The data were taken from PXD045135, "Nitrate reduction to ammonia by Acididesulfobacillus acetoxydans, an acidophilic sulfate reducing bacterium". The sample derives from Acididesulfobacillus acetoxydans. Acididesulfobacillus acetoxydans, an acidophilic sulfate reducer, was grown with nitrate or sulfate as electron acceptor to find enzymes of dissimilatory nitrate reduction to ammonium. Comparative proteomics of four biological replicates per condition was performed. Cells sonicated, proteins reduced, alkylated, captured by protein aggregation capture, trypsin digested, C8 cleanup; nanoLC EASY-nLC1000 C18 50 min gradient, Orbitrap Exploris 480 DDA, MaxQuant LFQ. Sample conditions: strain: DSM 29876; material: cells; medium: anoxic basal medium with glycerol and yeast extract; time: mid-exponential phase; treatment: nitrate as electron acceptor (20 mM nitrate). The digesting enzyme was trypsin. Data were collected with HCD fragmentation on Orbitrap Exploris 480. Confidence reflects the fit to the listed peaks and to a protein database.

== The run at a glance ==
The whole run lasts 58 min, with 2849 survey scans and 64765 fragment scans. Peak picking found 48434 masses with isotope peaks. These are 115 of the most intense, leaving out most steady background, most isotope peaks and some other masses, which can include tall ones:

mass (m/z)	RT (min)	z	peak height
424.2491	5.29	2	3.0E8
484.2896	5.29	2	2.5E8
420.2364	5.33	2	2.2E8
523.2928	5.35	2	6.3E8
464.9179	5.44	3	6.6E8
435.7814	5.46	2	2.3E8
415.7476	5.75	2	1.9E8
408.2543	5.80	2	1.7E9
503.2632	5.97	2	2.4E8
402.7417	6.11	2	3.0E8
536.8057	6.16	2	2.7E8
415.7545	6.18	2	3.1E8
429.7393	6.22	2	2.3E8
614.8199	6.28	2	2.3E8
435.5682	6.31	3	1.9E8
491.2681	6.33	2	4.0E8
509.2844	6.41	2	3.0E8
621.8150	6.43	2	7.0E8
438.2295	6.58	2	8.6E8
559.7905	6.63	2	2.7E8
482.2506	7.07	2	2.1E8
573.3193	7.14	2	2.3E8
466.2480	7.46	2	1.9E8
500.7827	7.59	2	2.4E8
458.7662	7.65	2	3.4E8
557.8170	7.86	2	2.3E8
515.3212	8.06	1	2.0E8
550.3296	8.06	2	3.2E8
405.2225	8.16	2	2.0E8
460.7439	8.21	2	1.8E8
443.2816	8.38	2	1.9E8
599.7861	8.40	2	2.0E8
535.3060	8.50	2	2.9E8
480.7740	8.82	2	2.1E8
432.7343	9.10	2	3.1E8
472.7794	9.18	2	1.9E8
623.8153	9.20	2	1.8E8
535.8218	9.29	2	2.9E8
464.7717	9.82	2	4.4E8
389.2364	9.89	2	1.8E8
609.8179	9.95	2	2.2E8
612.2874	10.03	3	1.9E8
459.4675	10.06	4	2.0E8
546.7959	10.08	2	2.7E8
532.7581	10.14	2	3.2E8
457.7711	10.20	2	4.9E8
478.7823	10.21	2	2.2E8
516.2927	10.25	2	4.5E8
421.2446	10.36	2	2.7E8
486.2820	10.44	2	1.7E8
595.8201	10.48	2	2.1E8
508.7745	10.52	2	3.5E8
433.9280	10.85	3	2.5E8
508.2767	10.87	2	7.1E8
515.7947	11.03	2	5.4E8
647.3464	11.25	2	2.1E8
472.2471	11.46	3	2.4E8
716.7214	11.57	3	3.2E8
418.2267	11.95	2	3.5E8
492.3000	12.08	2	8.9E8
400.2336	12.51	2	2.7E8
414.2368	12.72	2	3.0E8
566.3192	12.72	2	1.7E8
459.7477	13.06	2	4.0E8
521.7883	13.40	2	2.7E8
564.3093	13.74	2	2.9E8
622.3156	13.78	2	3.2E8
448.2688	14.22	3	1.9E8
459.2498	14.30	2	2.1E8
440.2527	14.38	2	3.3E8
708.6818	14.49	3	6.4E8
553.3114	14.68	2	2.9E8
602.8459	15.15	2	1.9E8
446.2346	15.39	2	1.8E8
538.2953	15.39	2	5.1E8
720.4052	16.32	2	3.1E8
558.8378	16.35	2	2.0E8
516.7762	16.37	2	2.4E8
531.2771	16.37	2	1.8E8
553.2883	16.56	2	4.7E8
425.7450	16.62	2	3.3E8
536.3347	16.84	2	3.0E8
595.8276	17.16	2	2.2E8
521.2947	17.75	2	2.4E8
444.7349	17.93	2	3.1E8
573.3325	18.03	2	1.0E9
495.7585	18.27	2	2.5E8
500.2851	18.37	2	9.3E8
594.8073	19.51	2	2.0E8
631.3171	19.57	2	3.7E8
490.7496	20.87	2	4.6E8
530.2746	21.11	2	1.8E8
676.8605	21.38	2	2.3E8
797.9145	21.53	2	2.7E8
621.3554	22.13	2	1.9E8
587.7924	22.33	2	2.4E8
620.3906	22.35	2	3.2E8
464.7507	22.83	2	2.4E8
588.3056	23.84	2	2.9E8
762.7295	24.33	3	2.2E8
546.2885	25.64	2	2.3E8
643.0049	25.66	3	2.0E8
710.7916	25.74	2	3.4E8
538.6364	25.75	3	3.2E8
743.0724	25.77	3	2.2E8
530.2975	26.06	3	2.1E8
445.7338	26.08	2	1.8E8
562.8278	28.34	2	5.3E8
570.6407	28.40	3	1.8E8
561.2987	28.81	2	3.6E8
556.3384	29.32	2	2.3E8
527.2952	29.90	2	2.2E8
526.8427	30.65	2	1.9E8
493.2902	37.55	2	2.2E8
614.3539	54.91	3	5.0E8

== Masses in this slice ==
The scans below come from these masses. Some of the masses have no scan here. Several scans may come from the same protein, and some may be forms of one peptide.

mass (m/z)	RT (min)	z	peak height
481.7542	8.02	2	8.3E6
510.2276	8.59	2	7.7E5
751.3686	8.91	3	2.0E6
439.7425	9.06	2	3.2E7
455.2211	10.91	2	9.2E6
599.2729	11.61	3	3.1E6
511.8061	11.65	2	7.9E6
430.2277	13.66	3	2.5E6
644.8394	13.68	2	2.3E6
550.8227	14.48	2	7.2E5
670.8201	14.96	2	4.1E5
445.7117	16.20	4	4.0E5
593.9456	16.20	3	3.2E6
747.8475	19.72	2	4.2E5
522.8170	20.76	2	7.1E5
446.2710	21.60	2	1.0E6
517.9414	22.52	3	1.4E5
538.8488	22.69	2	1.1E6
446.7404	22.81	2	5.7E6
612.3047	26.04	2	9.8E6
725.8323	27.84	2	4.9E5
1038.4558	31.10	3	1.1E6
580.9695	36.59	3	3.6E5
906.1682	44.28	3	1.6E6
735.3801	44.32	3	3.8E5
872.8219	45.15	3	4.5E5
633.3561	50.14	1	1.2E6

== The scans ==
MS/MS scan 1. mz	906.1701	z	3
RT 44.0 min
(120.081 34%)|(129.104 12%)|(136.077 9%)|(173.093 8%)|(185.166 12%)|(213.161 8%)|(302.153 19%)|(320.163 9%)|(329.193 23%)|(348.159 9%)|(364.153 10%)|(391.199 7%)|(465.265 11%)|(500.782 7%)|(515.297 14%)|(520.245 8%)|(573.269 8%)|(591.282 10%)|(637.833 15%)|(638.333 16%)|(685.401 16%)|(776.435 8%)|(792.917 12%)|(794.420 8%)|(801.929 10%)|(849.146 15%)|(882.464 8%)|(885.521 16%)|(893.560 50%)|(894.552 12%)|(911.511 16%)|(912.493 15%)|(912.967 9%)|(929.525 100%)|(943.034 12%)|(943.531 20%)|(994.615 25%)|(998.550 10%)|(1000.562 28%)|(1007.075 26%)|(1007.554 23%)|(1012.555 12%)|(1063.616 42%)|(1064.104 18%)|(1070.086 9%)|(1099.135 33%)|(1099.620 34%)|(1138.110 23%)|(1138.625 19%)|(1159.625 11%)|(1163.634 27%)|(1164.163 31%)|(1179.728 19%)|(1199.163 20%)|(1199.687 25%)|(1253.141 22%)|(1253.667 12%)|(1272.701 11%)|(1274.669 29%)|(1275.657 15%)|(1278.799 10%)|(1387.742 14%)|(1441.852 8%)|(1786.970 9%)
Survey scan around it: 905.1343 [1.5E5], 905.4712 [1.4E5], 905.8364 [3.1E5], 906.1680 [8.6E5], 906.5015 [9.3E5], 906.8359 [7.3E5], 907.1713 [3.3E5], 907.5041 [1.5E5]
Peak assignments:
| m/z | ion |
|---|---|
| 893.560 | y8 |
| 994.615 | y9 +T |
| 1179.728 | y11 +GK |
| 1278.799 | y12 +V |
| 1441.852 | y13 +Y |
| 885.521 | y16(2+) +AEK |
| 943.034 | y17(2+) +D |
| 1007.075 | y18(2+) +Q |
| 1063.616 | y19(2+) +L |
| 1099.135 | y20(2+) +A |
| 1163.634 | y21(2+) +E |
| 1199.163 | y22(2+) +A |
| 1272.701 | y23(2+) +F |
| 173.093 | b2 +AT |
| 320.163 | b3 +F |
| 391.199 | b4 +A |
| 520.245 | b5 +E |
| 591.282 | b6 +A |
| 998.550 | y18-NH3(2+) |
| 302.153 | b3-H2O |
| 573.269 | b6-H2O |
| 348.159 | internal-FAE |
| 120.081 | immonium F |
| 136.077 | immonium Y |
| 943.531 | y17(2+) M+1 |
Top hit: ATFAEALQDAEKYVGKTPNILALPR
Probability correct: 99%
Competing matches: n/a
Further peaks fit a co-eluting peptide: TMLRPQAITFDIQSLAPFAVSVPGR/3 at m/z 905.83, with y3 329.193, y5 515.297, y7 685.401, y9 929.525, y10 1000.562, b11 1274.669, b12 1387.742, b16 1786.970

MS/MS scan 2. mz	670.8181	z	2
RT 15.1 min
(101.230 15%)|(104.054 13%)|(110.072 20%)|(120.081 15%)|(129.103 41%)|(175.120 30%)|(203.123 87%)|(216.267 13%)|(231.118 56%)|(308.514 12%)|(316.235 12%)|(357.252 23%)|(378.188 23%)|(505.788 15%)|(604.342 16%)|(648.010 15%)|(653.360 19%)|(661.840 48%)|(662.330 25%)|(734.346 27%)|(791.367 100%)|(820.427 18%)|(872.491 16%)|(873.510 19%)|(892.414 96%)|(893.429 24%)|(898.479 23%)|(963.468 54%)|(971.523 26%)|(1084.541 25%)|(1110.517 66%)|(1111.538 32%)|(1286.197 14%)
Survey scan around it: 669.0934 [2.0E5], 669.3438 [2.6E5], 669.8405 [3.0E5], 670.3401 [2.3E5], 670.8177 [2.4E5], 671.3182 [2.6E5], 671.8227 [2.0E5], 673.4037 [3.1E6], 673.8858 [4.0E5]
Peak assignments:
| m/z | ion |
|---|---|
| 175.120 | y1 +R |
| 734.346 | y7 |
| 791.367 | y8 +G |
| 892.414 | y9 +T |
| 963.468 | y10 +A |
| 1110.517 | y11 +F |
| 231.118 | b2 +MV |
| 378.188 | b3 +F |
| 203.123 | a2 |
| 104.054 | immonium M |
| 120.081 | immonium F |
Top hit: MVFATGGNAETSR
Probability correct: 99%
Competing matches: n/a

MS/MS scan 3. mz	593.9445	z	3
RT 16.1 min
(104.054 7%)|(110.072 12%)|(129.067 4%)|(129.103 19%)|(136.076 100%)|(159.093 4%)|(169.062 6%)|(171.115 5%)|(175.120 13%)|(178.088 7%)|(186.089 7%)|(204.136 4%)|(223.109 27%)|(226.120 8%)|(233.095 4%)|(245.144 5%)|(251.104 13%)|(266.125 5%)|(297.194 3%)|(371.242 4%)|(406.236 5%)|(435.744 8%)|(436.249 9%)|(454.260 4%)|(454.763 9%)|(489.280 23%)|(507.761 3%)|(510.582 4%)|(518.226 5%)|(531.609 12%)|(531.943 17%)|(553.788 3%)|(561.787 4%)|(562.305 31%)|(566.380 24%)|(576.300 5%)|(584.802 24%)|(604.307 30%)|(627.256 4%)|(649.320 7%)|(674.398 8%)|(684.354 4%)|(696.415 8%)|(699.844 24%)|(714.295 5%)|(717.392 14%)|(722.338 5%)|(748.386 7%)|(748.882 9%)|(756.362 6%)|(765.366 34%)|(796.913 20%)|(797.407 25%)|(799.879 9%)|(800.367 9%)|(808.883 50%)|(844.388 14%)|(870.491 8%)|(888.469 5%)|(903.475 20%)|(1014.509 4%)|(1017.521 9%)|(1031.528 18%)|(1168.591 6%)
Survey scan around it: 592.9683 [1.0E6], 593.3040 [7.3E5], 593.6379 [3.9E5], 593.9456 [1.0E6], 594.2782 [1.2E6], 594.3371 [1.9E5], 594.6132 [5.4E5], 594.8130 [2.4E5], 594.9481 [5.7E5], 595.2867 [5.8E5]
Peak assignments:
| m/z | ion |
|---|---|
| 175.120 | y1 +R |
| 489.280 | y4 +GKE |
| 245.144 | y4(2+) |
| 604.307 | y5 +D |
| 717.392 | y6 +I |
| 903.475 | y7 +W |
| 1031.528 | y8 +Q |
| 1168.591 | y9 +H |
| 584.802 | y9(2+) |
| 649.320 | y10(2+) +E |
| 699.844 | y11(2+) +T |
| 765.366 | y12(2+) +M |
| 510.582 | y12(3+) |
| 808.883 | y13(2+) +S |
| 251.104 | b2 +YS |
| 1014.509 | y8-NH3 |
| 507.761 | y8-NH3(2+) |
| 756.362 | y12-H2O(2+) |
| 799.879 | y13-H2O(2+) |
| 800.367 | y13-NH3(2+) |
| 233.095 | b2-H2O |
| 223.109 | a2 |
| 266.125 | internal-HQ |
| 104.054 | immonium M |
| 110.072 | immonium H |
| 136.076 | immonium Y |
| 159.093 | immonium W |
Top hit: YSMTEHQWIDGKER
Probability correct: 99%
Competing matches: n/a

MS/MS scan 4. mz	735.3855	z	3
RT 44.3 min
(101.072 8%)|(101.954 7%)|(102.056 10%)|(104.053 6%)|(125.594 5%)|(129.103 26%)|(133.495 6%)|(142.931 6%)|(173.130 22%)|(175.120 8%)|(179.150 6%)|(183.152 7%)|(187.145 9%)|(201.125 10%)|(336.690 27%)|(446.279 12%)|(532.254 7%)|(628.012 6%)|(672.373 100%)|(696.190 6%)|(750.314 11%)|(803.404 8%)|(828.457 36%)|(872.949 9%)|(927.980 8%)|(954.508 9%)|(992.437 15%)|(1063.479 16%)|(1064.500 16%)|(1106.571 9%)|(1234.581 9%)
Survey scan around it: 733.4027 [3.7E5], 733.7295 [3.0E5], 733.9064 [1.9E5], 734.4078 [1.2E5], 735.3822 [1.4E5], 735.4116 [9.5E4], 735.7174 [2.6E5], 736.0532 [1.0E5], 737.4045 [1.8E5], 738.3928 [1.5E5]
Peak assignments:
| m/z | ion |
|---|---|
| 175.120 | y1 +R |
| 446.279 | y4 +TVA |
| 672.373 | y6 +PE |
| 336.690 | y6(2+) |
| 828.457 | y8 +GV |
| 201.125 | b2 +SI |
| 173.130 | a2 |
| 750.314 | internal-PFFNED |
| 102.056 | immonium E |
Top hit: SIPFFNEDLEALGVPETVAR
Probability correct: 90%
Competing matches: n/a

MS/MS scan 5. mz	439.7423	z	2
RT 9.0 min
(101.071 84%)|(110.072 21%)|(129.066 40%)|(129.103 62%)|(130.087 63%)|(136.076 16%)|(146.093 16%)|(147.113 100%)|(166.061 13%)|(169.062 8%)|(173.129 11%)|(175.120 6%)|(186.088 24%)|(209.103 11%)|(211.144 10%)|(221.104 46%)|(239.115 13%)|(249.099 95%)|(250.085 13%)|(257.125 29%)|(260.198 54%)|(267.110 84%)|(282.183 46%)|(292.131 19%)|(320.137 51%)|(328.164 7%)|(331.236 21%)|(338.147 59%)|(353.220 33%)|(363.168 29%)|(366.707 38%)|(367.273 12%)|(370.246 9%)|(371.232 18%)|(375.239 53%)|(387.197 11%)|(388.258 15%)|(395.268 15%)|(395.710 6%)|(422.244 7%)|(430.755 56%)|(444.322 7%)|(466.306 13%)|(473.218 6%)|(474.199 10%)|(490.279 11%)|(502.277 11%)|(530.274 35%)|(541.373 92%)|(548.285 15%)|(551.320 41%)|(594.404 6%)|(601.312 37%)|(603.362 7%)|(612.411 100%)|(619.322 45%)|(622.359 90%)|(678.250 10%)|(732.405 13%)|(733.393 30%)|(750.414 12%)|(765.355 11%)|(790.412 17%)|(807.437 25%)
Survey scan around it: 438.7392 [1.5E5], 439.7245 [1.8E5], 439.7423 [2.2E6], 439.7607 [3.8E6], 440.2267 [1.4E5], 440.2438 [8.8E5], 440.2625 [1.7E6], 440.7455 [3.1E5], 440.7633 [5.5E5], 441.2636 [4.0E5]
Peak assignments:
| m/z | ion |
|---|---|
| 147.113 | y1 +K |
| 260.198 | y2 +I |
| 388.258 | y3 +Q |
| 551.320 | y4 +Y |
| 622.359 | y5 +A |
| 750.414 | y6 +Q |
| 807.437 | y7 +G |
| 129.066 | b2 +AG |
| 257.125 | b3 +Q |
| 328.164 | b4 +A |
| 129.103 | y1-H2O |
| 130.087 | y1-NH3 |
| 370.246 | y3-H2O |
| 371.232 | y3-NH3 |
| 733.393 | y6-NH3 |
| 790.412 | y7-NH3 |
| 395.710 | y7-NH3(2+) |
| 239.115 | b3-H2O |
| 473.218 | b5-H2O |
| 474.199 | b5-NH3 |
| 101.071 | a2 |
| 363.168 | internal-QAY |
| 136.076 | immonium Y |
Top hit: AGQAYQIK
Probability correct: 99%
Competing matches: n/a
Further peaks fit a co-eluting peptide: EHAPLAIK/2 at m/z 439.76, with b2 267.110, y3 331.236, b3 338.147, y4 444.322, y5 541.373, b5 548.285, y6 612.411, b6 619.322, b7 732.405

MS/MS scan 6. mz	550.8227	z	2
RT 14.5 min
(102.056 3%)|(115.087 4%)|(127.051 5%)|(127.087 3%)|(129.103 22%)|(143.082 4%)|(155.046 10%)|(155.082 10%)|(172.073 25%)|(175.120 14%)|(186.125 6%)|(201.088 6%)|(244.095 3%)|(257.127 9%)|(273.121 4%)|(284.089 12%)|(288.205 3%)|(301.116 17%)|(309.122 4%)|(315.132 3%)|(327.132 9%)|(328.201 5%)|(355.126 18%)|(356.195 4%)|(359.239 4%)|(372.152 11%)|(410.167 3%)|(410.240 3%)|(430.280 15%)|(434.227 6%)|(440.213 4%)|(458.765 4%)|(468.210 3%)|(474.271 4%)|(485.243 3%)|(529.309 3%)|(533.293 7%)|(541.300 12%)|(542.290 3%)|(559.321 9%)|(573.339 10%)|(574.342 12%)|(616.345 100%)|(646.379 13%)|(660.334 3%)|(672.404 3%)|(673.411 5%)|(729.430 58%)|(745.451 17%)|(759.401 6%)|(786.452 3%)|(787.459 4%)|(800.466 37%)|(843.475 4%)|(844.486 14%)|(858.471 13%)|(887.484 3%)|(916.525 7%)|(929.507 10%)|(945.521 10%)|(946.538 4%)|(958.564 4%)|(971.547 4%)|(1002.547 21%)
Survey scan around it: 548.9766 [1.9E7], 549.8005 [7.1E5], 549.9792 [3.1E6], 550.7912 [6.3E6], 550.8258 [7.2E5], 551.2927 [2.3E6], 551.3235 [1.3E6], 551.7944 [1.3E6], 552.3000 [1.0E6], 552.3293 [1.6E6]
Peak assignments:
| m/z | ion |
|---|---|
| 434.227 | y4 |
| 533.293 | y5 +V |
| 646.379 | y6 +L |
| 745.451 | y7 +V |
| 958.564 | y9 +NV |
| 143.082 | b2 +AA |
| 257.127 | b3 +N |
| 356.195 | b4 +V |
| 129.103 | y1-H2O |
| 115.087 | a2 |
| 328.201 | a4 |
| 102.056 | immonium E |
Top hit: AANVVLVGTEK
Probability correct: 90%
Competing matches: n/a
Further peaks fit a co-eluting peptide: GNEALGEAAIR/2 at m/z 550.79, with b2 172.073, y1 175.120, y2 288.205, b3 301.116, b4 372.152, y4 430.280, y5 559.321, y6 616.345, y7 729.430, y8 800.466, y9 929.507

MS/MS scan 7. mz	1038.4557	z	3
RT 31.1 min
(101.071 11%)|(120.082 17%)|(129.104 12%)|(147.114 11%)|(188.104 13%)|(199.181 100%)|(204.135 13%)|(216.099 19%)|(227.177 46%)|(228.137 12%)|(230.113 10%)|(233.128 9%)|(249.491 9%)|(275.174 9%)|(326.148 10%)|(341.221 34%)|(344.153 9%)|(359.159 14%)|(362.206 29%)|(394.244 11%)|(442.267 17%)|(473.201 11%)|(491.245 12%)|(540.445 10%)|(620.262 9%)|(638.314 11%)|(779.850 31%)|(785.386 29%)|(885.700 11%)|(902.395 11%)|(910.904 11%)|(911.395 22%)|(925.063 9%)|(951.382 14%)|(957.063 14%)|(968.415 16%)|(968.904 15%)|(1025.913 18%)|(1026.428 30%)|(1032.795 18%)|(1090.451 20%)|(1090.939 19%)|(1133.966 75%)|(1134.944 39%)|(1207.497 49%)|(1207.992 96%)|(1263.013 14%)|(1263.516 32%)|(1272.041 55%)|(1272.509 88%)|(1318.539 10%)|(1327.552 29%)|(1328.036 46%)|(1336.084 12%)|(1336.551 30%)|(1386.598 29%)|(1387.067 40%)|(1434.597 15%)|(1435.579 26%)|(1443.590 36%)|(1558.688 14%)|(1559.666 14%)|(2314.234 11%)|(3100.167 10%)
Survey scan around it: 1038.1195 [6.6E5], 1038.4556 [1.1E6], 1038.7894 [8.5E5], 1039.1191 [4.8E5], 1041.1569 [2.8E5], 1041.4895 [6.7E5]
Peak assignments:
| m/z | ion |
|---|---|
| 147.114 | y1 +K |
| 204.135 | y2 +G |
| 275.174 | y3 +A |
| 362.206 | y4 +S |
| 491.245 | y5 +E |
| 638.314 | y6 +F |
| 785.386 | y7 +F |
| 1558.688 | y14 |
| 779.850 | y14(2+) |
| 910.904 | y16(2+) +FD |
| 968.415 | y17(2+) +D |
| 1025.913 | y18(2+) +D |
| 1090.451 | y19(2+) +E |
| 1133.966 | y20(2+) +S |
| 1207.497 | y21(2+) +F |
| 1272.041 | y22(2+) +E |
| 1386.598 | y24(2+) +TQ |
| 1443.590 | y25(2+) +N |
| 227.177 | b2 +II |
| 341.221 | b3 +N |
| 442.267 | b4 +T |
| 129.104 | y1-H2O |
| 902.395 | y16-NH3(2+) |
| 1263.013 | y22-H2O(2+) |
| 1263.516 | y22-NH3(2+) |
| 1327.552 | y23-NH3(2+) |
| 1434.597 | y25-H2O(2+) |
| 199.181 | a2 |
| 188.104 | internal-NT-CO |
| 216.099 | internal-NT |
| 228.137 | internal-IN |
| 230.113 | internal-TQ |
| 359.159 | internal-TQE |
| 473.201 | internal-NTQE |
| 101.071 | immonium Q |
| 120.082 | immonium F |
| 1207.992 | y21(2+) M+1 |
Top hit: IINTQEFSEDDFDGDDRNTDFFESAGK via the M+1 peak
Probability correct: 90%
Competing matches: IINTQ(+0.98)EFSEDDFDGDDRNTDFFESAGK - 5%
Deamidation and a 13C precursor both add about 1 Da.

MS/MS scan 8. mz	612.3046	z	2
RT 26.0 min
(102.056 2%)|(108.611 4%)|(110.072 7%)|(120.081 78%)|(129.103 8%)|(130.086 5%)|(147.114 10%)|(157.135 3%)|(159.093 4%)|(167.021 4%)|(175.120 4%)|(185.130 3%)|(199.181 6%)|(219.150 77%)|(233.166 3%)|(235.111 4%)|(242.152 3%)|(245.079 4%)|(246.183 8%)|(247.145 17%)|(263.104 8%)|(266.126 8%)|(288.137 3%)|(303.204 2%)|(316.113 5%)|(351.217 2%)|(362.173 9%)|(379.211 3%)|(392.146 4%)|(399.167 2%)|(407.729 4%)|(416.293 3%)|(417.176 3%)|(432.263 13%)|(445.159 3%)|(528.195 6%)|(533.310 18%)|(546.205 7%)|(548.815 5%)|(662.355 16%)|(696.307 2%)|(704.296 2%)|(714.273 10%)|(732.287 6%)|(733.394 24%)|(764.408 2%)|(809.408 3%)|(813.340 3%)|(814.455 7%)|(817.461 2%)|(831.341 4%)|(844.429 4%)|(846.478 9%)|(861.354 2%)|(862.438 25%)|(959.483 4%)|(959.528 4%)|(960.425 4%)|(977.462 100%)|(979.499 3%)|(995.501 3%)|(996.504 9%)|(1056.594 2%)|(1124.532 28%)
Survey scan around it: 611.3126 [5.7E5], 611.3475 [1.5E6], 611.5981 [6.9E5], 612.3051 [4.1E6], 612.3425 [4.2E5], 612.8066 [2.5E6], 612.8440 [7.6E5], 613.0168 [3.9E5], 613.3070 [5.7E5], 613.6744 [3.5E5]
Peak assignments:
| m/z | ion |
|---|---|
| 147.114 | y1 +K |
| 246.183 | y2 +V |
| 432.263 | y3 +W |
| 533.310 | y4 +T |
| 662.355 | y5 +E |
| 733.394 | y6 +A |
| 862.438 | y7 +E |
| 977.462 | y8 +D |
| 1124.532 | y9 +F |
| 247.145 | b2 +VF |
| 362.173 | b3 +D |
| 129.103 | y1-H2O |
| 130.086 | y1-NH3 |
| 844.429 | y7-H2O |
| 219.150 | a2 |
| 235.111 | internal-FD-CO |
| 245.079 | internal-DE |
| 263.104 | internal-FD |
| 288.137 | internal-TW |
| 316.113 | internal-DEA |
| 392.146 | internal-FDE |
| 399.167 | internal-ETW-H2O |
| 417.176 | internal-ETW |
| 445.159 | internal-DEAE |
| 102.056 | immonium E |
| 120.081 | immonium F |
| 159.093 | immonium W |
Top hit: VFDEAETWVK
Probability correct: 99%
Competing matches: n/a
Further peaks fit a co-eluting peptide: AGHLAMDILGVK/2 at m/z 612.84, with b3 266.126, y3 303.204, b4 379.211, b8 809.408, y8 846.478

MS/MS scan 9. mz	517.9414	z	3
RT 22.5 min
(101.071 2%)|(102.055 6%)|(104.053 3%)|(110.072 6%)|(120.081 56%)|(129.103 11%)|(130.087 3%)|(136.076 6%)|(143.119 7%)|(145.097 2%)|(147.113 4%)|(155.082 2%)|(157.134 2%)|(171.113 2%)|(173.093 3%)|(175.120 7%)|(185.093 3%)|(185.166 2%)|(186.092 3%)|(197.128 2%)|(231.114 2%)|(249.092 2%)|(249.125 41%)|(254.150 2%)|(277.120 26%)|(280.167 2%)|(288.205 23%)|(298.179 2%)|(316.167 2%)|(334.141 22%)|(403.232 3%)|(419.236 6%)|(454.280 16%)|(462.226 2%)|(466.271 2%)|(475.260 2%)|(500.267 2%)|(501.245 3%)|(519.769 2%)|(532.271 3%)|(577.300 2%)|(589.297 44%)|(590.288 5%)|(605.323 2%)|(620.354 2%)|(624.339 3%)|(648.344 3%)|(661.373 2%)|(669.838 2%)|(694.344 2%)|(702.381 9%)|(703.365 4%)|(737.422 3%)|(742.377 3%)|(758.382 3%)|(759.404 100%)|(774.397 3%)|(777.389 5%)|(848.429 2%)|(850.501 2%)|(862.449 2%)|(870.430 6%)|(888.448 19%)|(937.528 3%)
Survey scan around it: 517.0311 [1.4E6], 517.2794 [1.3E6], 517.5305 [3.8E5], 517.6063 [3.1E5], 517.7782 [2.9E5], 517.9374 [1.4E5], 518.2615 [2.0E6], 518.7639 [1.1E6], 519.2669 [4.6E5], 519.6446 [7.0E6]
Peak assignments:
| m/z | ion |
|---|---|
| 147.113 | y1 +K |
| 462.226 | y4 +DAE |
| 590.288 | y5 +Q |
| 703.365 | y6 +L |
| 774.397 | y7 +A |
| 577.300 | b5 |
| 648.344 | b6 +A |
| 777.389 | b7 +E |
| 848.429 | b8 +A |
| 129.103 | y1-H2O |
| 130.087 | y1-NH3 |
| 316.167 | b6-NH3(2+) |
| 620.354 | a6 |
| 101.071 | immonium Q |
| 102.055 | immonium E |
| 120.081 | immonium F |
Top hit: TRATFAEALQDAEK via the M+1 peak
Probability correct: 75%
Competing matches: another sequence or form - 25%

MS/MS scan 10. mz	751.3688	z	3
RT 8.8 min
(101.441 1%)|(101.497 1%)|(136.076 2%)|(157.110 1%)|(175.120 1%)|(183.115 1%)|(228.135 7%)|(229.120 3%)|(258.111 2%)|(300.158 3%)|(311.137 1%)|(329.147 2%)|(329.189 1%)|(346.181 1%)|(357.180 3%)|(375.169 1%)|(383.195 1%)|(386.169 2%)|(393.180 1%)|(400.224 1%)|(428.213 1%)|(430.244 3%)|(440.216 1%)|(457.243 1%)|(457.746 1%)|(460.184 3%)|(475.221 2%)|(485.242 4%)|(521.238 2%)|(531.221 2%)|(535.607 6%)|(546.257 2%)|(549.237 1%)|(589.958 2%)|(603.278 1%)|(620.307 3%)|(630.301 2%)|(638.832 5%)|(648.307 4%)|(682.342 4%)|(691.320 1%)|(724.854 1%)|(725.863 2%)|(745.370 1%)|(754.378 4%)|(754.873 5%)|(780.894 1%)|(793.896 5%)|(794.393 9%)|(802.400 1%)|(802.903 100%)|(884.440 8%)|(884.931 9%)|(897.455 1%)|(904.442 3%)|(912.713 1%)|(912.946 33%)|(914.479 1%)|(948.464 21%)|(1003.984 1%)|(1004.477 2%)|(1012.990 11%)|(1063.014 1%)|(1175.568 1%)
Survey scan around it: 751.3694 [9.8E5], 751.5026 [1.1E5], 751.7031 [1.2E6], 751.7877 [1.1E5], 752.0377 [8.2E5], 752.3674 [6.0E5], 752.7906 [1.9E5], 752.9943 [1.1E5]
Peak assignments:
| m/z | ion |
|---|---|
| 175.120 | y1 +R |
| 430.244 | y4 +PGT |
| 914.479 | y9 |
| 457.746 | y9(2+) |
| 638.832 | y13(2+) |
| 682.342 | y14(2+) +S |
| 725.863 | y15(2+) +S |
| 754.378 | y16(2+) +G |
| 802.903 | y17(2+) +P |
| 884.440 | y18(2+) +Y |
| 912.946 | y19(2+) +G |
| 948.464 | y20(2+) +A |
| 1012.990 | y21(2+) +E |
| 228.135 | b3 +GAV |
| 357.180 | b4 +E |
| 428.213 | b5 +A |
| 485.242 | b6 +G |
| 648.307 | b7 +Y |
| 157.110 | y1-H2O |
| 897.455 | y9-NH3 |
| 793.896 | y17-H2O(2+) |
| 794.393 | y17-NH3(2+) |
| 904.442 | y19-NH3(2+) |
| 1003.984 | y21-H2O(2+) |
| 1004.477 | y21-NH3(2+) |
| 630.301 | b7-H2O |
| 400.224 | a5 |
| 457.243 | a6 |
| 620.307 | a7 |
| 745.370 | precursor-H2O(3+) |
| 229.120 | internal-VE |
| 258.111 | internal-EAG |
| 300.158 | internal-AVE |
| 329.147 | internal-PGSS |
| 375.169 | internal-GYPG |
| 136.076 | immonium Y |
| 754.873 | y16(2+) M+1 |
Top hit: GAVEAGYPGSSPAGHPGSSRPGTR
Probability correct: 99%
Competing matches: n/a

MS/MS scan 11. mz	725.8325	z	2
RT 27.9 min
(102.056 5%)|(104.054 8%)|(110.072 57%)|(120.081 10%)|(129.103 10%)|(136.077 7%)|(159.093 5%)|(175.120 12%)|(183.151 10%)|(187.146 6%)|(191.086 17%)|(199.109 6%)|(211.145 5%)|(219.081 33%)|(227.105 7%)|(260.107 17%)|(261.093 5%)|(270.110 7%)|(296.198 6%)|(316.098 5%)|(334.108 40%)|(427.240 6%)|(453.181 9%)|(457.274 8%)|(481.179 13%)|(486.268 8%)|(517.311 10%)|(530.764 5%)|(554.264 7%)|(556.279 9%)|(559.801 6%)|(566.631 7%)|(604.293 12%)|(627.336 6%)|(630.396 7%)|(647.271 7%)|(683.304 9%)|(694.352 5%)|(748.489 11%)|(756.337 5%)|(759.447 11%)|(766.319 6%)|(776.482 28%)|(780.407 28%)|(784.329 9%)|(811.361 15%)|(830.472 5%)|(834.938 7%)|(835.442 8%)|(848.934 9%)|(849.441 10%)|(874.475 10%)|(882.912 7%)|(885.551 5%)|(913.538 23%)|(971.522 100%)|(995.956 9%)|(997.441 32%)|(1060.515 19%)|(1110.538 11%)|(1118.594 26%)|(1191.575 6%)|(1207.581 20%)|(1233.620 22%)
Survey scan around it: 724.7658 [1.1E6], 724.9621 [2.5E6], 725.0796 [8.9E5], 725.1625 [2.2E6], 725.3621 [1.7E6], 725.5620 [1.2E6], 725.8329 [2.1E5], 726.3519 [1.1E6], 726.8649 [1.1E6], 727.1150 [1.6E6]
Peak assignments:
| m/z | ion |
|---|---|
| 175.120 | y1 +R |
| 1060.515 | y9 |
| 530.764 | y9(2+) |
| 260.107 | b2 +MQ |
| 102.056 | immonium E |
| 104.054 | immonium M |
Top hit: MQMPEMLDNVSR
Probability correct: 90%
Competing matches: n/a
Further peaks fit a co-eluting peptide: NPVRLPVHPEAFSDHPLWQEYSER/4 at m/z 726.62, with y5 683.304, b7 776.482, y6 811.361, b8 913.538, y7 997.441, y9 1207.581

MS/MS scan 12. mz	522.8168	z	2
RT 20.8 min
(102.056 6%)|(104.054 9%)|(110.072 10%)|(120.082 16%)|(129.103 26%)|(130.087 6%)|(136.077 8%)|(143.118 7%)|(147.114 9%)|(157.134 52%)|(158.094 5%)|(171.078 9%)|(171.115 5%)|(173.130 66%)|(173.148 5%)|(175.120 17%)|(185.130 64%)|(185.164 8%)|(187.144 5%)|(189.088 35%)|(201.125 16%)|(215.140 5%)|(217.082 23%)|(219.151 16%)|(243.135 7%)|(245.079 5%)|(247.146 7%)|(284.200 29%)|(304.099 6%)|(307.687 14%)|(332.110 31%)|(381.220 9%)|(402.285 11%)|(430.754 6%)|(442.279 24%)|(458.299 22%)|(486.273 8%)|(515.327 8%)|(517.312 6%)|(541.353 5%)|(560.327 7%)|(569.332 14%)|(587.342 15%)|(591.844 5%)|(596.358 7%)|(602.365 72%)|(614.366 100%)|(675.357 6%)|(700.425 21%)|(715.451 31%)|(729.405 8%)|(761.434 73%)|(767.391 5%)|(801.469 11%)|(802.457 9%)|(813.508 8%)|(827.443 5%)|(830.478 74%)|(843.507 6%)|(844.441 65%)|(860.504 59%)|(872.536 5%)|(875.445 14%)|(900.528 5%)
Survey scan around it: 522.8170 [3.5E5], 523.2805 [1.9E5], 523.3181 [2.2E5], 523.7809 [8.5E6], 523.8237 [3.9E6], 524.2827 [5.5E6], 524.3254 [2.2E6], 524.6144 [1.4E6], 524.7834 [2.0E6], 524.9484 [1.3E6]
Peak assignments:
| m/z | ion |
|---|---|
| 147.114 | y1 +K |
| 402.285 | y3 +RV |
| 517.312 | y4 +D |
| 614.366 | y5 +P |
| 307.687 | y5(2+) |
| 761.434 | y6 +F |
| 381.220 | y6(2+) |
| 860.504 | y7 +V |
| 430.754 | y7(2+) |
| 185.130 | b2 +AI |
| 284.200 | b3 +V |
| 129.103 | y1-H2O |
| 130.087 | y1-NH3 |
| 596.358 | y5-H2O |
| 157.134 | a2 |
| 120.082 | immonium F |
Top hit: AIVFPDRVK
Probability correct: 99%
Competing matches: n/a

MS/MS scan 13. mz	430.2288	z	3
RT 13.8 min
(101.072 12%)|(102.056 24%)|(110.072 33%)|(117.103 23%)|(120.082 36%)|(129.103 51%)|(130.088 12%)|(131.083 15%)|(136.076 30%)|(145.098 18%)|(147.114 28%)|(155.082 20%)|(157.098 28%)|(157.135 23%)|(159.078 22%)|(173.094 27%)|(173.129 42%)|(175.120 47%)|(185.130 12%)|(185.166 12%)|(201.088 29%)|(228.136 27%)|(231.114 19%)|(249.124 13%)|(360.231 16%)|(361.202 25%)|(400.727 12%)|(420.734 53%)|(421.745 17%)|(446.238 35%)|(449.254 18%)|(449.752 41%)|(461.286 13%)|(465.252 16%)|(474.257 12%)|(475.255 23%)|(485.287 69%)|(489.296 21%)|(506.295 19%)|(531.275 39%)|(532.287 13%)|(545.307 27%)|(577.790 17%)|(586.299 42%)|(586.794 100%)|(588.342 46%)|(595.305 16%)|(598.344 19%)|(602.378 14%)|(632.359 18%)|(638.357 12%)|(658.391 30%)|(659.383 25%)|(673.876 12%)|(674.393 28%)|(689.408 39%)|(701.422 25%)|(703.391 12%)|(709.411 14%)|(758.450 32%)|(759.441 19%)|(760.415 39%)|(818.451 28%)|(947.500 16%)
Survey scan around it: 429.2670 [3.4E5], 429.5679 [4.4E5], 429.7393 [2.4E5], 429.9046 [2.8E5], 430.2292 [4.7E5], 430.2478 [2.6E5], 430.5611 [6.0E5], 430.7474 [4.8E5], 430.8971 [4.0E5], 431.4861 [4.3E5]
Peak assignments:
| m/z | ion |
|---|---|
| 175.120 | y1 +R |
| 361.202 | y2 +W |
| 489.296 | y3 +K |
| 602.378 | y4 +L |
| 689.408 | y5 +S |
| 818.451 | y6 +E |
| 947.500 | y7 +E |
| 474.257 | y7(2+) |
| 531.275 | y8(2+) +N |
| 595.305 | y9(2+) +Q |
| 228.136 | b2 +VQ |
| 400.727 | y6-H2O(2+) |
| 465.252 | y7-H2O(2+) |
| 586.299 | y9-H2O(2+) |
| 586.794 | y9-NH3(2+) |
| 101.072 | immonium Q |
| 102.056 | immonium E |
Top hit: VQNEESLKWR
Probability correct: 99%
Competing matches: n/a

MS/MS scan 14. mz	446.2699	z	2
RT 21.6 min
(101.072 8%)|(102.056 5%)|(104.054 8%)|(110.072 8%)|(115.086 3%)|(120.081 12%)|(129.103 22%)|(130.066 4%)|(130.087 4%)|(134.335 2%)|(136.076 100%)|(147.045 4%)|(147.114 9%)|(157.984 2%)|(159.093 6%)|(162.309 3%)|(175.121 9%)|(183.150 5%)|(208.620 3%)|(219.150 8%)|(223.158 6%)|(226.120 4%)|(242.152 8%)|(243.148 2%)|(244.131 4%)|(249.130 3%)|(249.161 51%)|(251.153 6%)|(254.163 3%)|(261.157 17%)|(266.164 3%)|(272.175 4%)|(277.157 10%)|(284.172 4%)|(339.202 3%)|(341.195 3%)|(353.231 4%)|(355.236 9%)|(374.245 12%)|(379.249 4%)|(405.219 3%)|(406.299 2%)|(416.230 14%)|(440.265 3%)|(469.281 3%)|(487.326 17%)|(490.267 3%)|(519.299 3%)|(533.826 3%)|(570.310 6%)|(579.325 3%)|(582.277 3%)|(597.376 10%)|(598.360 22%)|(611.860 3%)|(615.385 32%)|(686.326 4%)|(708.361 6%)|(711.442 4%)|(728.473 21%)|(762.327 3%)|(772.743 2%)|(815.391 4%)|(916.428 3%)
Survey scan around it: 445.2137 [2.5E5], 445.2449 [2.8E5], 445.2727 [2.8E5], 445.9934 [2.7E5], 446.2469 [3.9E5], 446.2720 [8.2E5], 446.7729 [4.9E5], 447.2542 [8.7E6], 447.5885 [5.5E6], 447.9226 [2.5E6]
Peak assignments:
| m/z | ion |
|---|---|
| 147.114 | y1 +K |
| 261.157 | y2 +N |
| 374.245 | y3 +L |
| 487.326 | y4 +L |
| 615.385 | y5 +Q |
| 728.473 | y6 +L |
| 277.157 | b2 +YL |
| 405.219 | b3 +Q |
| 129.103 | y1-H2O |
| 130.087 | y1-NH3 |
| 243.148 | y2-H2O |
| 244.131 | y2-NH3 |
| 598.360 | y5-NH3 |
| 711.442 | y6-NH3 |
| 249.161 | a2 |
| 242.152 | internal-LQ |
| 355.236 | internal-LQL |
| 469.281 | internal-QLLN |
| 101.072 | immonium Q |
| 136.076 | immonium Y |
Top hit: YLQLLNK
Probability correct: 99%
Competing matches: n/a
Further peaks fit a co-eluting peptide: KHIPIYLTEDMVGHK/4 at m/z 445.99, with b2 266.164, y2 284.172, y3 341.195, b3 379.249, y4 440.265, y8 916.428

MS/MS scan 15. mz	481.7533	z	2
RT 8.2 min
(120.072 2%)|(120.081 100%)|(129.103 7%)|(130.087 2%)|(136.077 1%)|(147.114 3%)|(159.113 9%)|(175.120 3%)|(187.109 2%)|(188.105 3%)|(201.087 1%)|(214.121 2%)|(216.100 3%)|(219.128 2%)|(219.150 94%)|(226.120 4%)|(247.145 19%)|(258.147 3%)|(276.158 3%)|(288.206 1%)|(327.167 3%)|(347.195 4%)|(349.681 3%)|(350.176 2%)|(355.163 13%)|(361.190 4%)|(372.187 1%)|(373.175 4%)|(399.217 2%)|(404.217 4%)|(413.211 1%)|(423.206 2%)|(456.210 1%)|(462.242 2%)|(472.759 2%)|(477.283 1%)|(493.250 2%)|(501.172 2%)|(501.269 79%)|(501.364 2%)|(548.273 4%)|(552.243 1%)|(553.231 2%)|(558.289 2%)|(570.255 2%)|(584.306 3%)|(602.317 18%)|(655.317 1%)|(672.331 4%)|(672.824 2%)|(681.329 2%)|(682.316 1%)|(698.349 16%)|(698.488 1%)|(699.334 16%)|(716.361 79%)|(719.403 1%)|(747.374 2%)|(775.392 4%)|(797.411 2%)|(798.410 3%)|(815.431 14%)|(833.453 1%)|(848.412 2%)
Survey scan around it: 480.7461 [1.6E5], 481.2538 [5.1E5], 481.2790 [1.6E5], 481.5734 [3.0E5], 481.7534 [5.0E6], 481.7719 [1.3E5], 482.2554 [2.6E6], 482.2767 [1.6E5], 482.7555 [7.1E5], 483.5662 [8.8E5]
Peak assignments:
| m/z | ion |
|---|---|
| 147.114 | y1 +K |
| 276.158 | y2 +E |
| 347.195 | y3 +A |
| 404.217 | y4 +G |
| 501.269 | y5 +P |
| 602.317 | y6 +T |
| 716.361 | y7 +N |
| 815.431 | y8 +V |
| 247.145 | b2 +FV |
| 361.190 | b3 +N |
| 462.242 | b4 +T |
| 129.103 | y1-H2O |
| 130.087 | y1-NH3 |
| 258.147 | y2-H2O |
| 584.306 | y6-H2O |
| 698.349 | y7-H2O |
| 699.334 | y7-NH3 |
| 349.681 | y7-H2O(2+) |
| 350.176 | y7-NH3(2+) |
| 798.410 | y8-NH3 |
| 399.217 | y8-H2O(2+) |
| 219.150 | a2 |
| 188.105 | internal-NT-CO |
| 201.087 | internal-AE |
| 214.121 | internal-VN |
| 216.100 | internal-NT |
| 226.120 | internal-PGA |
| 327.167 | internal-TPGA |
| 355.163 | internal-PGAE |
| 120.081 | immonium F |
Top hit: FVNTPGAEK
Probability correct: 99%
Competing matches: n/a

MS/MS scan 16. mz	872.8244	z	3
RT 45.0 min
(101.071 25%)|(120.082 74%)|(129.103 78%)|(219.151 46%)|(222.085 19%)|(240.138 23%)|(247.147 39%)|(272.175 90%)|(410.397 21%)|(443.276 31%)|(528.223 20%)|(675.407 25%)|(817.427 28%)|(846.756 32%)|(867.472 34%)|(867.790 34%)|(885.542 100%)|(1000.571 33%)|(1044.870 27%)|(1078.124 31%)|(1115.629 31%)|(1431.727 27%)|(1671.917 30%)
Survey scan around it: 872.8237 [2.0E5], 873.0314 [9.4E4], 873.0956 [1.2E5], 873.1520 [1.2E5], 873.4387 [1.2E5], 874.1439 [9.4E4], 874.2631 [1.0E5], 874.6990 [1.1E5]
Peak assignments:
| m/z | ion |
|---|---|
| 675.407 | y6 |
| 885.542 | y8 +PL |
| 443.276 | y8(2+) |
| 1000.571 | y9 +D |
| 247.147 | b2 +FV |
| 129.103 | y1-H2O |
| 219.151 | a2 |
| 101.071 | immonium Q |
| 120.082 | immonium F |
Top hit: FVNTPGAEKVFLAELDPLSSLQLK
Probability correct: 60%
Competing matches: another sequence or form - 40%

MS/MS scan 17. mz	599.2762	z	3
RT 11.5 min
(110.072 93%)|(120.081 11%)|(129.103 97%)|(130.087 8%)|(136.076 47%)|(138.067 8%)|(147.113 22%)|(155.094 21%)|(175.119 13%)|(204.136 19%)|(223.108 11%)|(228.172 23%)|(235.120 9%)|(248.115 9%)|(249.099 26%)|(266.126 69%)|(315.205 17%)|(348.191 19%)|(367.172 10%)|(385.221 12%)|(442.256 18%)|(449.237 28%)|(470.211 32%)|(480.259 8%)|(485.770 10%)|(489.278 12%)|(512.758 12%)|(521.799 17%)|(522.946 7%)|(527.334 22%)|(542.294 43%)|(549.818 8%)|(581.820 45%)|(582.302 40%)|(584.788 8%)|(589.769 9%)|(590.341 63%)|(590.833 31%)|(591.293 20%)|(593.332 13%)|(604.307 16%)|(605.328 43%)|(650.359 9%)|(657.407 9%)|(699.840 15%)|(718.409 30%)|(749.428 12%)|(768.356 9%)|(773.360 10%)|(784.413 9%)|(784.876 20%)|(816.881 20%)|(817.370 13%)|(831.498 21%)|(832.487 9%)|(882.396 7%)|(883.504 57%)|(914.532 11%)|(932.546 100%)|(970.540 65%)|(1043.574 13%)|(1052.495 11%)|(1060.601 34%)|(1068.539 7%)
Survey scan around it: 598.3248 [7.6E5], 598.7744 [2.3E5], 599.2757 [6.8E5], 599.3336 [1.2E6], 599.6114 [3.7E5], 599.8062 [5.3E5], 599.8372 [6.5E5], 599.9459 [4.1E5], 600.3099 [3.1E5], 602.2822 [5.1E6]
Relative to scan 3, the neutral mass is about 16.00 Da heavier. The peaks in common include that scan's y1, y4, y5, y9(2+) and y11(2+). Moved by the same mass, divided by the ion's charge: scan 3's y12(2+) to 773.360, y13(2+) to 816.881.
Peak assignments:
| m/z | ion |
|---|---|
| 175.119 | y1 +R |
| 489.278 | y4 +GKE |
| 604.307 | y5 +D |
| 584.788 | y9(2+) |
| 699.840 | y11(2+) +TE |
| 773.360 | y12(2+) +M(+15.99) |
| 816.881 | y13(2+) +S |
| 784.876 | y13-CH4SO(2+) |
| 223.108 | a2 |
| 110.072 | immonium H |
| 136.076 | immonium Y |
Top hit: YSM(+15.99)TEHQWIDGKER
Probability correct: 99%
Competing matches: n/a
Further peaks fit a co-eluting peptide: HQTLLGVTGSGK/2 at m/z 599.33, with y1 147.113, y2 204.136, b2 266.126, y4 348.191, b3 367.172, y5 449.237, b4 480.259, y7 605.328, b6 650.359, y8 718.409, b7 749.428, y9 831.498, y10 932.546, y11 1060.601

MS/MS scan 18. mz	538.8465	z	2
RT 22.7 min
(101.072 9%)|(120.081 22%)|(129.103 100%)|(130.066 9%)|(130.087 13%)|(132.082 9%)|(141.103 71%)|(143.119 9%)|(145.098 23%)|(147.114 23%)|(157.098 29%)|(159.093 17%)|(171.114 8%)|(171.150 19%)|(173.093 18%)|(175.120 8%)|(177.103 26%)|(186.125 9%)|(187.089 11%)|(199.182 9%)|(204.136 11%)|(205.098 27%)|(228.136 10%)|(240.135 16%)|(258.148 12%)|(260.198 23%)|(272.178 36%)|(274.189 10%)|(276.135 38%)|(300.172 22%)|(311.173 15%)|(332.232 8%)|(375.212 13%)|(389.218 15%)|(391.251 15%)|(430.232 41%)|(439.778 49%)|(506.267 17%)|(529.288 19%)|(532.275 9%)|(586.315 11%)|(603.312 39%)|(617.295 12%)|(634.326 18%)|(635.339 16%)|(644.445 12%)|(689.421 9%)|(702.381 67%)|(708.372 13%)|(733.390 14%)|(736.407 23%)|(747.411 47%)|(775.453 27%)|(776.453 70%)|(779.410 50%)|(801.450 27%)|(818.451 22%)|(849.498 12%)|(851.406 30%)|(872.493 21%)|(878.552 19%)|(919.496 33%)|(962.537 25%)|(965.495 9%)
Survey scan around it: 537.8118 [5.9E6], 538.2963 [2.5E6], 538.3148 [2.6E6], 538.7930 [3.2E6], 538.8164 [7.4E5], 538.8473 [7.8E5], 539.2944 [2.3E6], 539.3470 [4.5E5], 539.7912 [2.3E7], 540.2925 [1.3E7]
Peak assignments:
| m/z | ion |
|---|---|
| 147.114 | y1 +K |
| 260.198 | y2 +L |
| 644.445 | y6 |
| 391.251 | y7(2+) +H |
| 878.552 | y8 +P |
| 439.778 | y8(2+) |
| 129.103 | y1-H2O |
| 130.087 | y1-NH3 |
| 171.150 | a2 |
Top hit: VVPHLTLGLK
Probability correct: 90%
Competing matches: n/a
Further peaks fit a co-eluting peptide: GFAVVAEEVR/2 at m/z 538.79, with y1 175.120, b2 205.098, y2 274.189, b3 276.135, y4 532.275, y5 603.312, y6 702.381, y7 801.450, y8 872.493

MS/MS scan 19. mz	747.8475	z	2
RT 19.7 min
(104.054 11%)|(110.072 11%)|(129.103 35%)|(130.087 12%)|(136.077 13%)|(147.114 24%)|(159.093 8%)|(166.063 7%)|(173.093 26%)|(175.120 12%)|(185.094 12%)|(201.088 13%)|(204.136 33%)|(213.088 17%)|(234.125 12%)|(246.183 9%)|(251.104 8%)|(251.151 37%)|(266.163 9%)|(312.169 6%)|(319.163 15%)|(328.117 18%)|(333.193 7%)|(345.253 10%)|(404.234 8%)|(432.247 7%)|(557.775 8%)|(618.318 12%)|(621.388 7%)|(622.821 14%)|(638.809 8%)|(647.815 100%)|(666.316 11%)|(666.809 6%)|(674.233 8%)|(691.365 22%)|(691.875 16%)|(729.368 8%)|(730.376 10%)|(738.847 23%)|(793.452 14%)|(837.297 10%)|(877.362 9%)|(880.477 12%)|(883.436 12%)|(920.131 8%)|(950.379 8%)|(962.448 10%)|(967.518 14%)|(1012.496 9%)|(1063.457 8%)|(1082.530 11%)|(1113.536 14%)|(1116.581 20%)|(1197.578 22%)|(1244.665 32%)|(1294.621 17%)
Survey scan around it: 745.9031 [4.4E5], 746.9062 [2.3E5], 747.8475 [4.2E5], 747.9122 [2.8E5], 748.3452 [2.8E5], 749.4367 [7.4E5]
Peak assignments:
| m/z | ion |
|---|---|
| 147.114 | y1 +K |
| 204.136 | y2 +G |
| 319.163 | y3 +D |
| 432.247 | y4 +I |
| 618.318 | y5 +W |
| 883.436 | y7 +HQ |
| 1012.496 | y8 +E |
| 1113.536 | y9 +T |
| 666.316 | y11(2+) +SM |
| 251.104 | b2 +YS |
| 877.362 | b7 |
| 1063.457 | b8 +W |
| 129.103 | y1-H2O |
| 130.087 | y1-NH3 |
| 729.368 | y6-NH3 |
| 738.847 | precursor-H2O(2+) |
| 104.054 | immonium M |
| 110.072 | immonium H |
| 136.077 | immonium Y |
| 159.093 | immonium W |
Top hit: YSMTEHQWIDGK
Probability correct: 99%
Competing matches: n/a

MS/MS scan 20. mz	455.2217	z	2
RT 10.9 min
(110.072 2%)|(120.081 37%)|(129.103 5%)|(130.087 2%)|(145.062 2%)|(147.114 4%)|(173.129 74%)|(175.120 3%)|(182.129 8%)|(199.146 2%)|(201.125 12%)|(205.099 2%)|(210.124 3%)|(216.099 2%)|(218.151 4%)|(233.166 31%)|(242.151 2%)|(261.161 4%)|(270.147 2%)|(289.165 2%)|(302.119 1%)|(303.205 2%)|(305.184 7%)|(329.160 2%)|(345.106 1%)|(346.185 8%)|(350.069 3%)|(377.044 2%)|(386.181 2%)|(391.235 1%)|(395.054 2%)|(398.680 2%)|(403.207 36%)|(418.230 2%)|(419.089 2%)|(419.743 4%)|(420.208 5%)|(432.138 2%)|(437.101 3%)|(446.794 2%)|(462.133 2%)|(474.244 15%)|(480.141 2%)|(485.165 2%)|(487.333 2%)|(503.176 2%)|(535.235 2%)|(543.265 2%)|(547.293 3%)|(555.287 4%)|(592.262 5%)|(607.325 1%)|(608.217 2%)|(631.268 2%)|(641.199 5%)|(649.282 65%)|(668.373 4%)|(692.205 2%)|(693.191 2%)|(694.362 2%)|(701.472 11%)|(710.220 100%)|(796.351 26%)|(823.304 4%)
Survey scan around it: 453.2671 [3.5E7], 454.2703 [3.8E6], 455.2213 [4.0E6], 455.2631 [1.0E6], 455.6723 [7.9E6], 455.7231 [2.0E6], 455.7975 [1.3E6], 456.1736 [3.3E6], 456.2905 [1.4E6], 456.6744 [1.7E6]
Peak assignments:
| m/z | ion |
|---|---|
| 147.114 | y1 +K |
| 218.151 | y2 +A |
| 305.184 | y3 +S |
| 420.208 | y4 +D |
| 535.235 | y5 +D |
| 592.262 | y6 +G |
| 649.282 | y7 +G |
| 796.351 | y8 +F |
| 398.680 | y8(2+) |
| 261.161 | b2 +LF |
| 129.103 | y1-H2O |
| 130.087 | y1-NH3 |
| 201.125 | y2-NH3 |
| 631.268 | y7-H2O |
| 233.166 | a2 |
| 345.106 | internal-GGDD |
| 120.081 | immonium F |
Top hit: LFGGDDSAK
Probability correct: 99%
Competing matches: n/a
Further peaks fit a co-eluting peptide: AGLLHDVGK/2 at m/z 455.26, with b3 242.151, y3 303.205, y4 418.230, b6 607.325, y6 668.373

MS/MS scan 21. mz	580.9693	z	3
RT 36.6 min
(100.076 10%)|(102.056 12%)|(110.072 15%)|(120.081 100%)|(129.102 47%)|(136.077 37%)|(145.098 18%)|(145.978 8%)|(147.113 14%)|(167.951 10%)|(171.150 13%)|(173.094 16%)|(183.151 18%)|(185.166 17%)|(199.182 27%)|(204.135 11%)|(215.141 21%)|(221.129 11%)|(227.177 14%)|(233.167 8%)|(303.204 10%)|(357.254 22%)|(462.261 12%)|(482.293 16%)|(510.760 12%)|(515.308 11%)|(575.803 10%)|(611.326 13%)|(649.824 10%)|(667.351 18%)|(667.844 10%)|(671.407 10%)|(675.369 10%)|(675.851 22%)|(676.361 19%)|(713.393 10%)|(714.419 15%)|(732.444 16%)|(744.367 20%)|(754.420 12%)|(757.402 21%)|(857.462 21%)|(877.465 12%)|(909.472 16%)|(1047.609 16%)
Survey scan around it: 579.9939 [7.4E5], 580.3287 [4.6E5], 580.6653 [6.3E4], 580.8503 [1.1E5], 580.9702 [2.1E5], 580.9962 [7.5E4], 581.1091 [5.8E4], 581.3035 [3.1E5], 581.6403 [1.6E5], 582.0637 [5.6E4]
Relative to scan 1, the neutral mass is about 975.60 Da lighter. The peaks in common include scan 1's b2. Shifted by that mass, divided by the ion's charge: scan 1's y12 to 303.204 (y3 here), y20(2+) to 611.326 (y11(2+) here).
Peak assignments:
| m/z | ion |
|---|---|
| 147.113 | y1 +K |
| 204.135 | y2 +G |
| 303.204 | y3 +V |
| 909.472 | y8 |
| 611.326 | y11(2+) +ALQ |
| 675.851 | y12(2+) +E |
| 173.094 | b2 +AT |
| 129.102 | y1-H2O |
| 510.760 | y9-NH3(2+) |
| 145.098 | a2 |
| 102.056 | immonium E |
| 120.081 | immonium F |
| 136.077 | immonium Y |
Top hit: ATFAEALQDAEKYVGK
Probability correct: 99%
Competing matches: n/a

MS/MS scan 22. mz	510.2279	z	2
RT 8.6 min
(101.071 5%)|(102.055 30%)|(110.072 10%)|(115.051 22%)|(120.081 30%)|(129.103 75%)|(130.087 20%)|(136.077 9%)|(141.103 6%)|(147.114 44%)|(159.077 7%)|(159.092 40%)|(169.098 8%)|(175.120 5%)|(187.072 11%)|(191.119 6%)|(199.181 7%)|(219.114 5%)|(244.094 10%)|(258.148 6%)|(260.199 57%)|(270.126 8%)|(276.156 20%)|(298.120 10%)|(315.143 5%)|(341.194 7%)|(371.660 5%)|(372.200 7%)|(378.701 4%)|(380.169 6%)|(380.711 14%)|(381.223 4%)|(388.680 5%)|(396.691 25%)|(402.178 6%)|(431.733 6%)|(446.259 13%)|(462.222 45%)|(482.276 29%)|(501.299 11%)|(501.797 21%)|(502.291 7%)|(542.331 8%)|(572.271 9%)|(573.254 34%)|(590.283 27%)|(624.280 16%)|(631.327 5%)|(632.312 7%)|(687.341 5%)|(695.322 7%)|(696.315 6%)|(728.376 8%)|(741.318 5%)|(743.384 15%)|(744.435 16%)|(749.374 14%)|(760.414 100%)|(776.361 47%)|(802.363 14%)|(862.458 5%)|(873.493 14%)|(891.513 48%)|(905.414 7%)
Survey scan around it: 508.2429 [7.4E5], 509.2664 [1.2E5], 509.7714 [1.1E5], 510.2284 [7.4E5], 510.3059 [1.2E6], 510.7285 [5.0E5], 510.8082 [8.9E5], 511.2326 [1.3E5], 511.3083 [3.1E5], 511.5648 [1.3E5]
Peak assignments:
| m/z | ion |
|---|---|
| 147.114 | y1 +K |
| 276.156 | y2 +E |
| 462.222 | y4 +GE |
| 590.283 | y5 +Q |
| 776.361 | y6 +W |
| 388.680 | y6(2+) |
| 115.051 | b2 +GG |
| 244.094 | b3 +E |
| 129.103 | y1-H2O |
| 130.087 | y1-NH3 |
| 258.148 | y2-H2O |
| 572.271 | y5-H2O |
| 573.254 | y5-NH3 |
| 380.169 | y6-NH3(2+) |
| 101.071 | immonium Q |
| 102.055 | immonium E |
| 159.092 | immonium W |
Top hit: GGEWQGEEK
Probability correct: 99%
Competing matches: n/a

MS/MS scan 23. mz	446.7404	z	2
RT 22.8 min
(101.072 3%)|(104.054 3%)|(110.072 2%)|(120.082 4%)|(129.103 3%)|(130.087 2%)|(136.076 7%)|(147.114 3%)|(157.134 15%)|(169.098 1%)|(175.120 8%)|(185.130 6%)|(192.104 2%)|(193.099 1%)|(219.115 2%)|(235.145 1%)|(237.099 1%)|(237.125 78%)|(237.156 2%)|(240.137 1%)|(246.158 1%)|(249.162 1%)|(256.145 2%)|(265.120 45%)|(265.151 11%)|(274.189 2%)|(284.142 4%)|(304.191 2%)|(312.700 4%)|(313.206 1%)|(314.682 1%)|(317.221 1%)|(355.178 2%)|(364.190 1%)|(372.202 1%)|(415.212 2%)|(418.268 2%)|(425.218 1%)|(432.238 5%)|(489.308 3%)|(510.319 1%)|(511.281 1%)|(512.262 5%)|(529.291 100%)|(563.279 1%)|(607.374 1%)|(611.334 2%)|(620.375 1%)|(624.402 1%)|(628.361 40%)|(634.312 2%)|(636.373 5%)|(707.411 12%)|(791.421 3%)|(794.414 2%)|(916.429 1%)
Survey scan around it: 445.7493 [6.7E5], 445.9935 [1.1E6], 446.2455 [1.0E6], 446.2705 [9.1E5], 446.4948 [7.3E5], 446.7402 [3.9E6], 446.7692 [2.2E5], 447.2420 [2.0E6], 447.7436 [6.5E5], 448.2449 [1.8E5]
Peak assignments:
| m/z | ion |
|---|---|
| 175.120 | y1 +R |
| 246.158 | y2 +A |
| 432.238 | y3 +W |
| 529.291 | y4 +P |
| 265.151 | y4(2+) |
| 628.361 | y5 +V |
| 314.682 | y5(2+) |
| 791.421 | y6 +Y |
| 265.120 | b2 +TY |
| 364.190 | b3 +V |
| 415.212 | y3-NH3 |
| 511.281 | y4-H2O |
| 512.262 | y4-NH3 |
| 611.334 | y5-NH3 |
| 237.125 | a2 |
| 256.145 | internal-PW-CO |
| 284.142 | internal-PW |
| 355.178 | internal-PWA |
| 136.076 | immonium Y |
Top hit: TYVPWAR
Probability correct: 99%
Competing matches: n/a

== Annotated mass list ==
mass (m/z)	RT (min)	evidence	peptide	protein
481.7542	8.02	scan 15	FVNTPGAEK	Lipoprotein localisation LolA/LolB/LppX (A0A8S0W7N6)
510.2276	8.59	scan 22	GGEWQGEEK	Aldolase-type TIM barrel (A0A8S0X6X4)
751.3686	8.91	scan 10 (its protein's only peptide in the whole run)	GAVEAGYPGSSPAGHPGSSRPGTR	Septum formation initiator (A0A8S0Y4E2) (rests on one peptide)
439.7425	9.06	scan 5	AGQAYQIK	Pyridoxal 5'-phosphate synthase (A0A8S0X1T7)
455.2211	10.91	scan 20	LFGGDDSAK	nusB
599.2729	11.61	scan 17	YSM(+15.99)TEHQWIDGKER	Lipoprotein localisation LolA/LolB/LppX (A0A8S0W7N6)
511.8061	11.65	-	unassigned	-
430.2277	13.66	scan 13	VQNEESLKWR	miaB
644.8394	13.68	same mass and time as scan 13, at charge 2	VQNEESLKWR	miaB
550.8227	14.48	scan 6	AANVVLVGTEK	BMC domain protein (A0A8S0W7Z0)
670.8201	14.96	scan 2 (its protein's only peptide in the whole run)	MVFATGGNAETSR	Branched-chain amino acid transport system / permease component (A0A8S0W7Q4) (rests on one peptide)
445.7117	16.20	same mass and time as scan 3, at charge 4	YSMTEHQWIDGKER	Lipoprotein localisation LolA/LolB/LppX (A0A8S0W7N6)
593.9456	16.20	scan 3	YSMTEHQWIDGKER	Lipoprotein localisation LolA/LolB/LppX (A0A8S0W7N6)
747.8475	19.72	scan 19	YSMTEHQWIDGK	Lipoprotein localisation LolA/LolB/LppX (A0A8S0W7N6)
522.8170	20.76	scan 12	AIVFPDRVK	LarA-like N-terminal domain-containing protein (A0A8S0XB46)
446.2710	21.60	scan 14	YLQLLNK	Helicase domain/SNF2 protein (A0A8S0Y2I5)
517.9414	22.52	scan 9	TRATFAEALQDAEK via the M+1 peak (uncertain)	LarA-like N-terminal domain-containing protein (A0A8S0XB46), if the peptide is right
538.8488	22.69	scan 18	VVPHLTLGLK	Aldolase-type TIM barrel (A0A8S0X6X4)
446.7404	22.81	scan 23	TYVPWAR	LarA-like N-terminal domain-containing protein (A0A8S0XB46)
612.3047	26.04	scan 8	VFDEAETWVK	Pyridoxal 5'-phosphate synthase (A0A8S0X1T7)
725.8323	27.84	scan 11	MQMPEMLDNVSR	Helicase domain/SNF2 protein (A0A8S0Y2I5)
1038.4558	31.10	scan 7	IINTQEFSEDDFDGDDRNTDFFESAGK via the M+1 peak	Helicase domain/SNF2 protein (A0A8S0Y2I5)
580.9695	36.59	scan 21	ATFAEALQDAEKYVGK	LarA-like N-terminal domain-containing protein (A0A8S0XB46)
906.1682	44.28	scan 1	ATFAEALQDAEKYVGKTPNILALPR	LarA-like N-terminal domain-containing protein (A0A8S0XB46)
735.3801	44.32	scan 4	SIPFFNEDLEALGVPETVAR	NAD(P)H:quinone oxidoreductase (A0A8S0W9Q2)
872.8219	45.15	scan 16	FVNTPGAEKVFLAELDPLSSLQLK (uncertain)	Lipoprotein localisation LolA/LolB/LppX (A0A8S0W7N6), if the peptide is right
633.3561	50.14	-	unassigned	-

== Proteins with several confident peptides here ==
- Scans 1, 12, 21 and 23: 4 peptides of LarA-like N-terminal domain-containing protein (DEACI_0069, A0A8S0XB46). These scans cover residues 67-75, 284-290 and 439-463 of its 479 residues. Scan 9 may belong here too.
- Scans 3, 15, 17 and 19: 3 peptides of Lipoprotein localisation LolA/LolB/LppX (DEACI_1622, A0A8S0W7N6). These scans cover residues 49-62 and 109-117 of its 220 residues. Scan 16 may belong here too.
- Scans 5 and 8: 2 peptides of Pyridoxal 5'-phosphate synthase (DEACI_2119, A0A8S0X1T7). These scans cover residues 74-81 and 92-101 of its 133 residues.
- Scans 7, 11 and 14: 3 peptides of Helicase domain/SNF2 protein (DEACI_1508, A0A8S0Y2I5). These scans cover residues 1-12, 385-391 and 618-644 of its 1078 residues.
- Scans 18 and 22: 2 peptides of Aldolase-type TIM barrel (DEACI_0160, A0A8S0X6X4). These scans cover residues 170-188 of its 295 residues.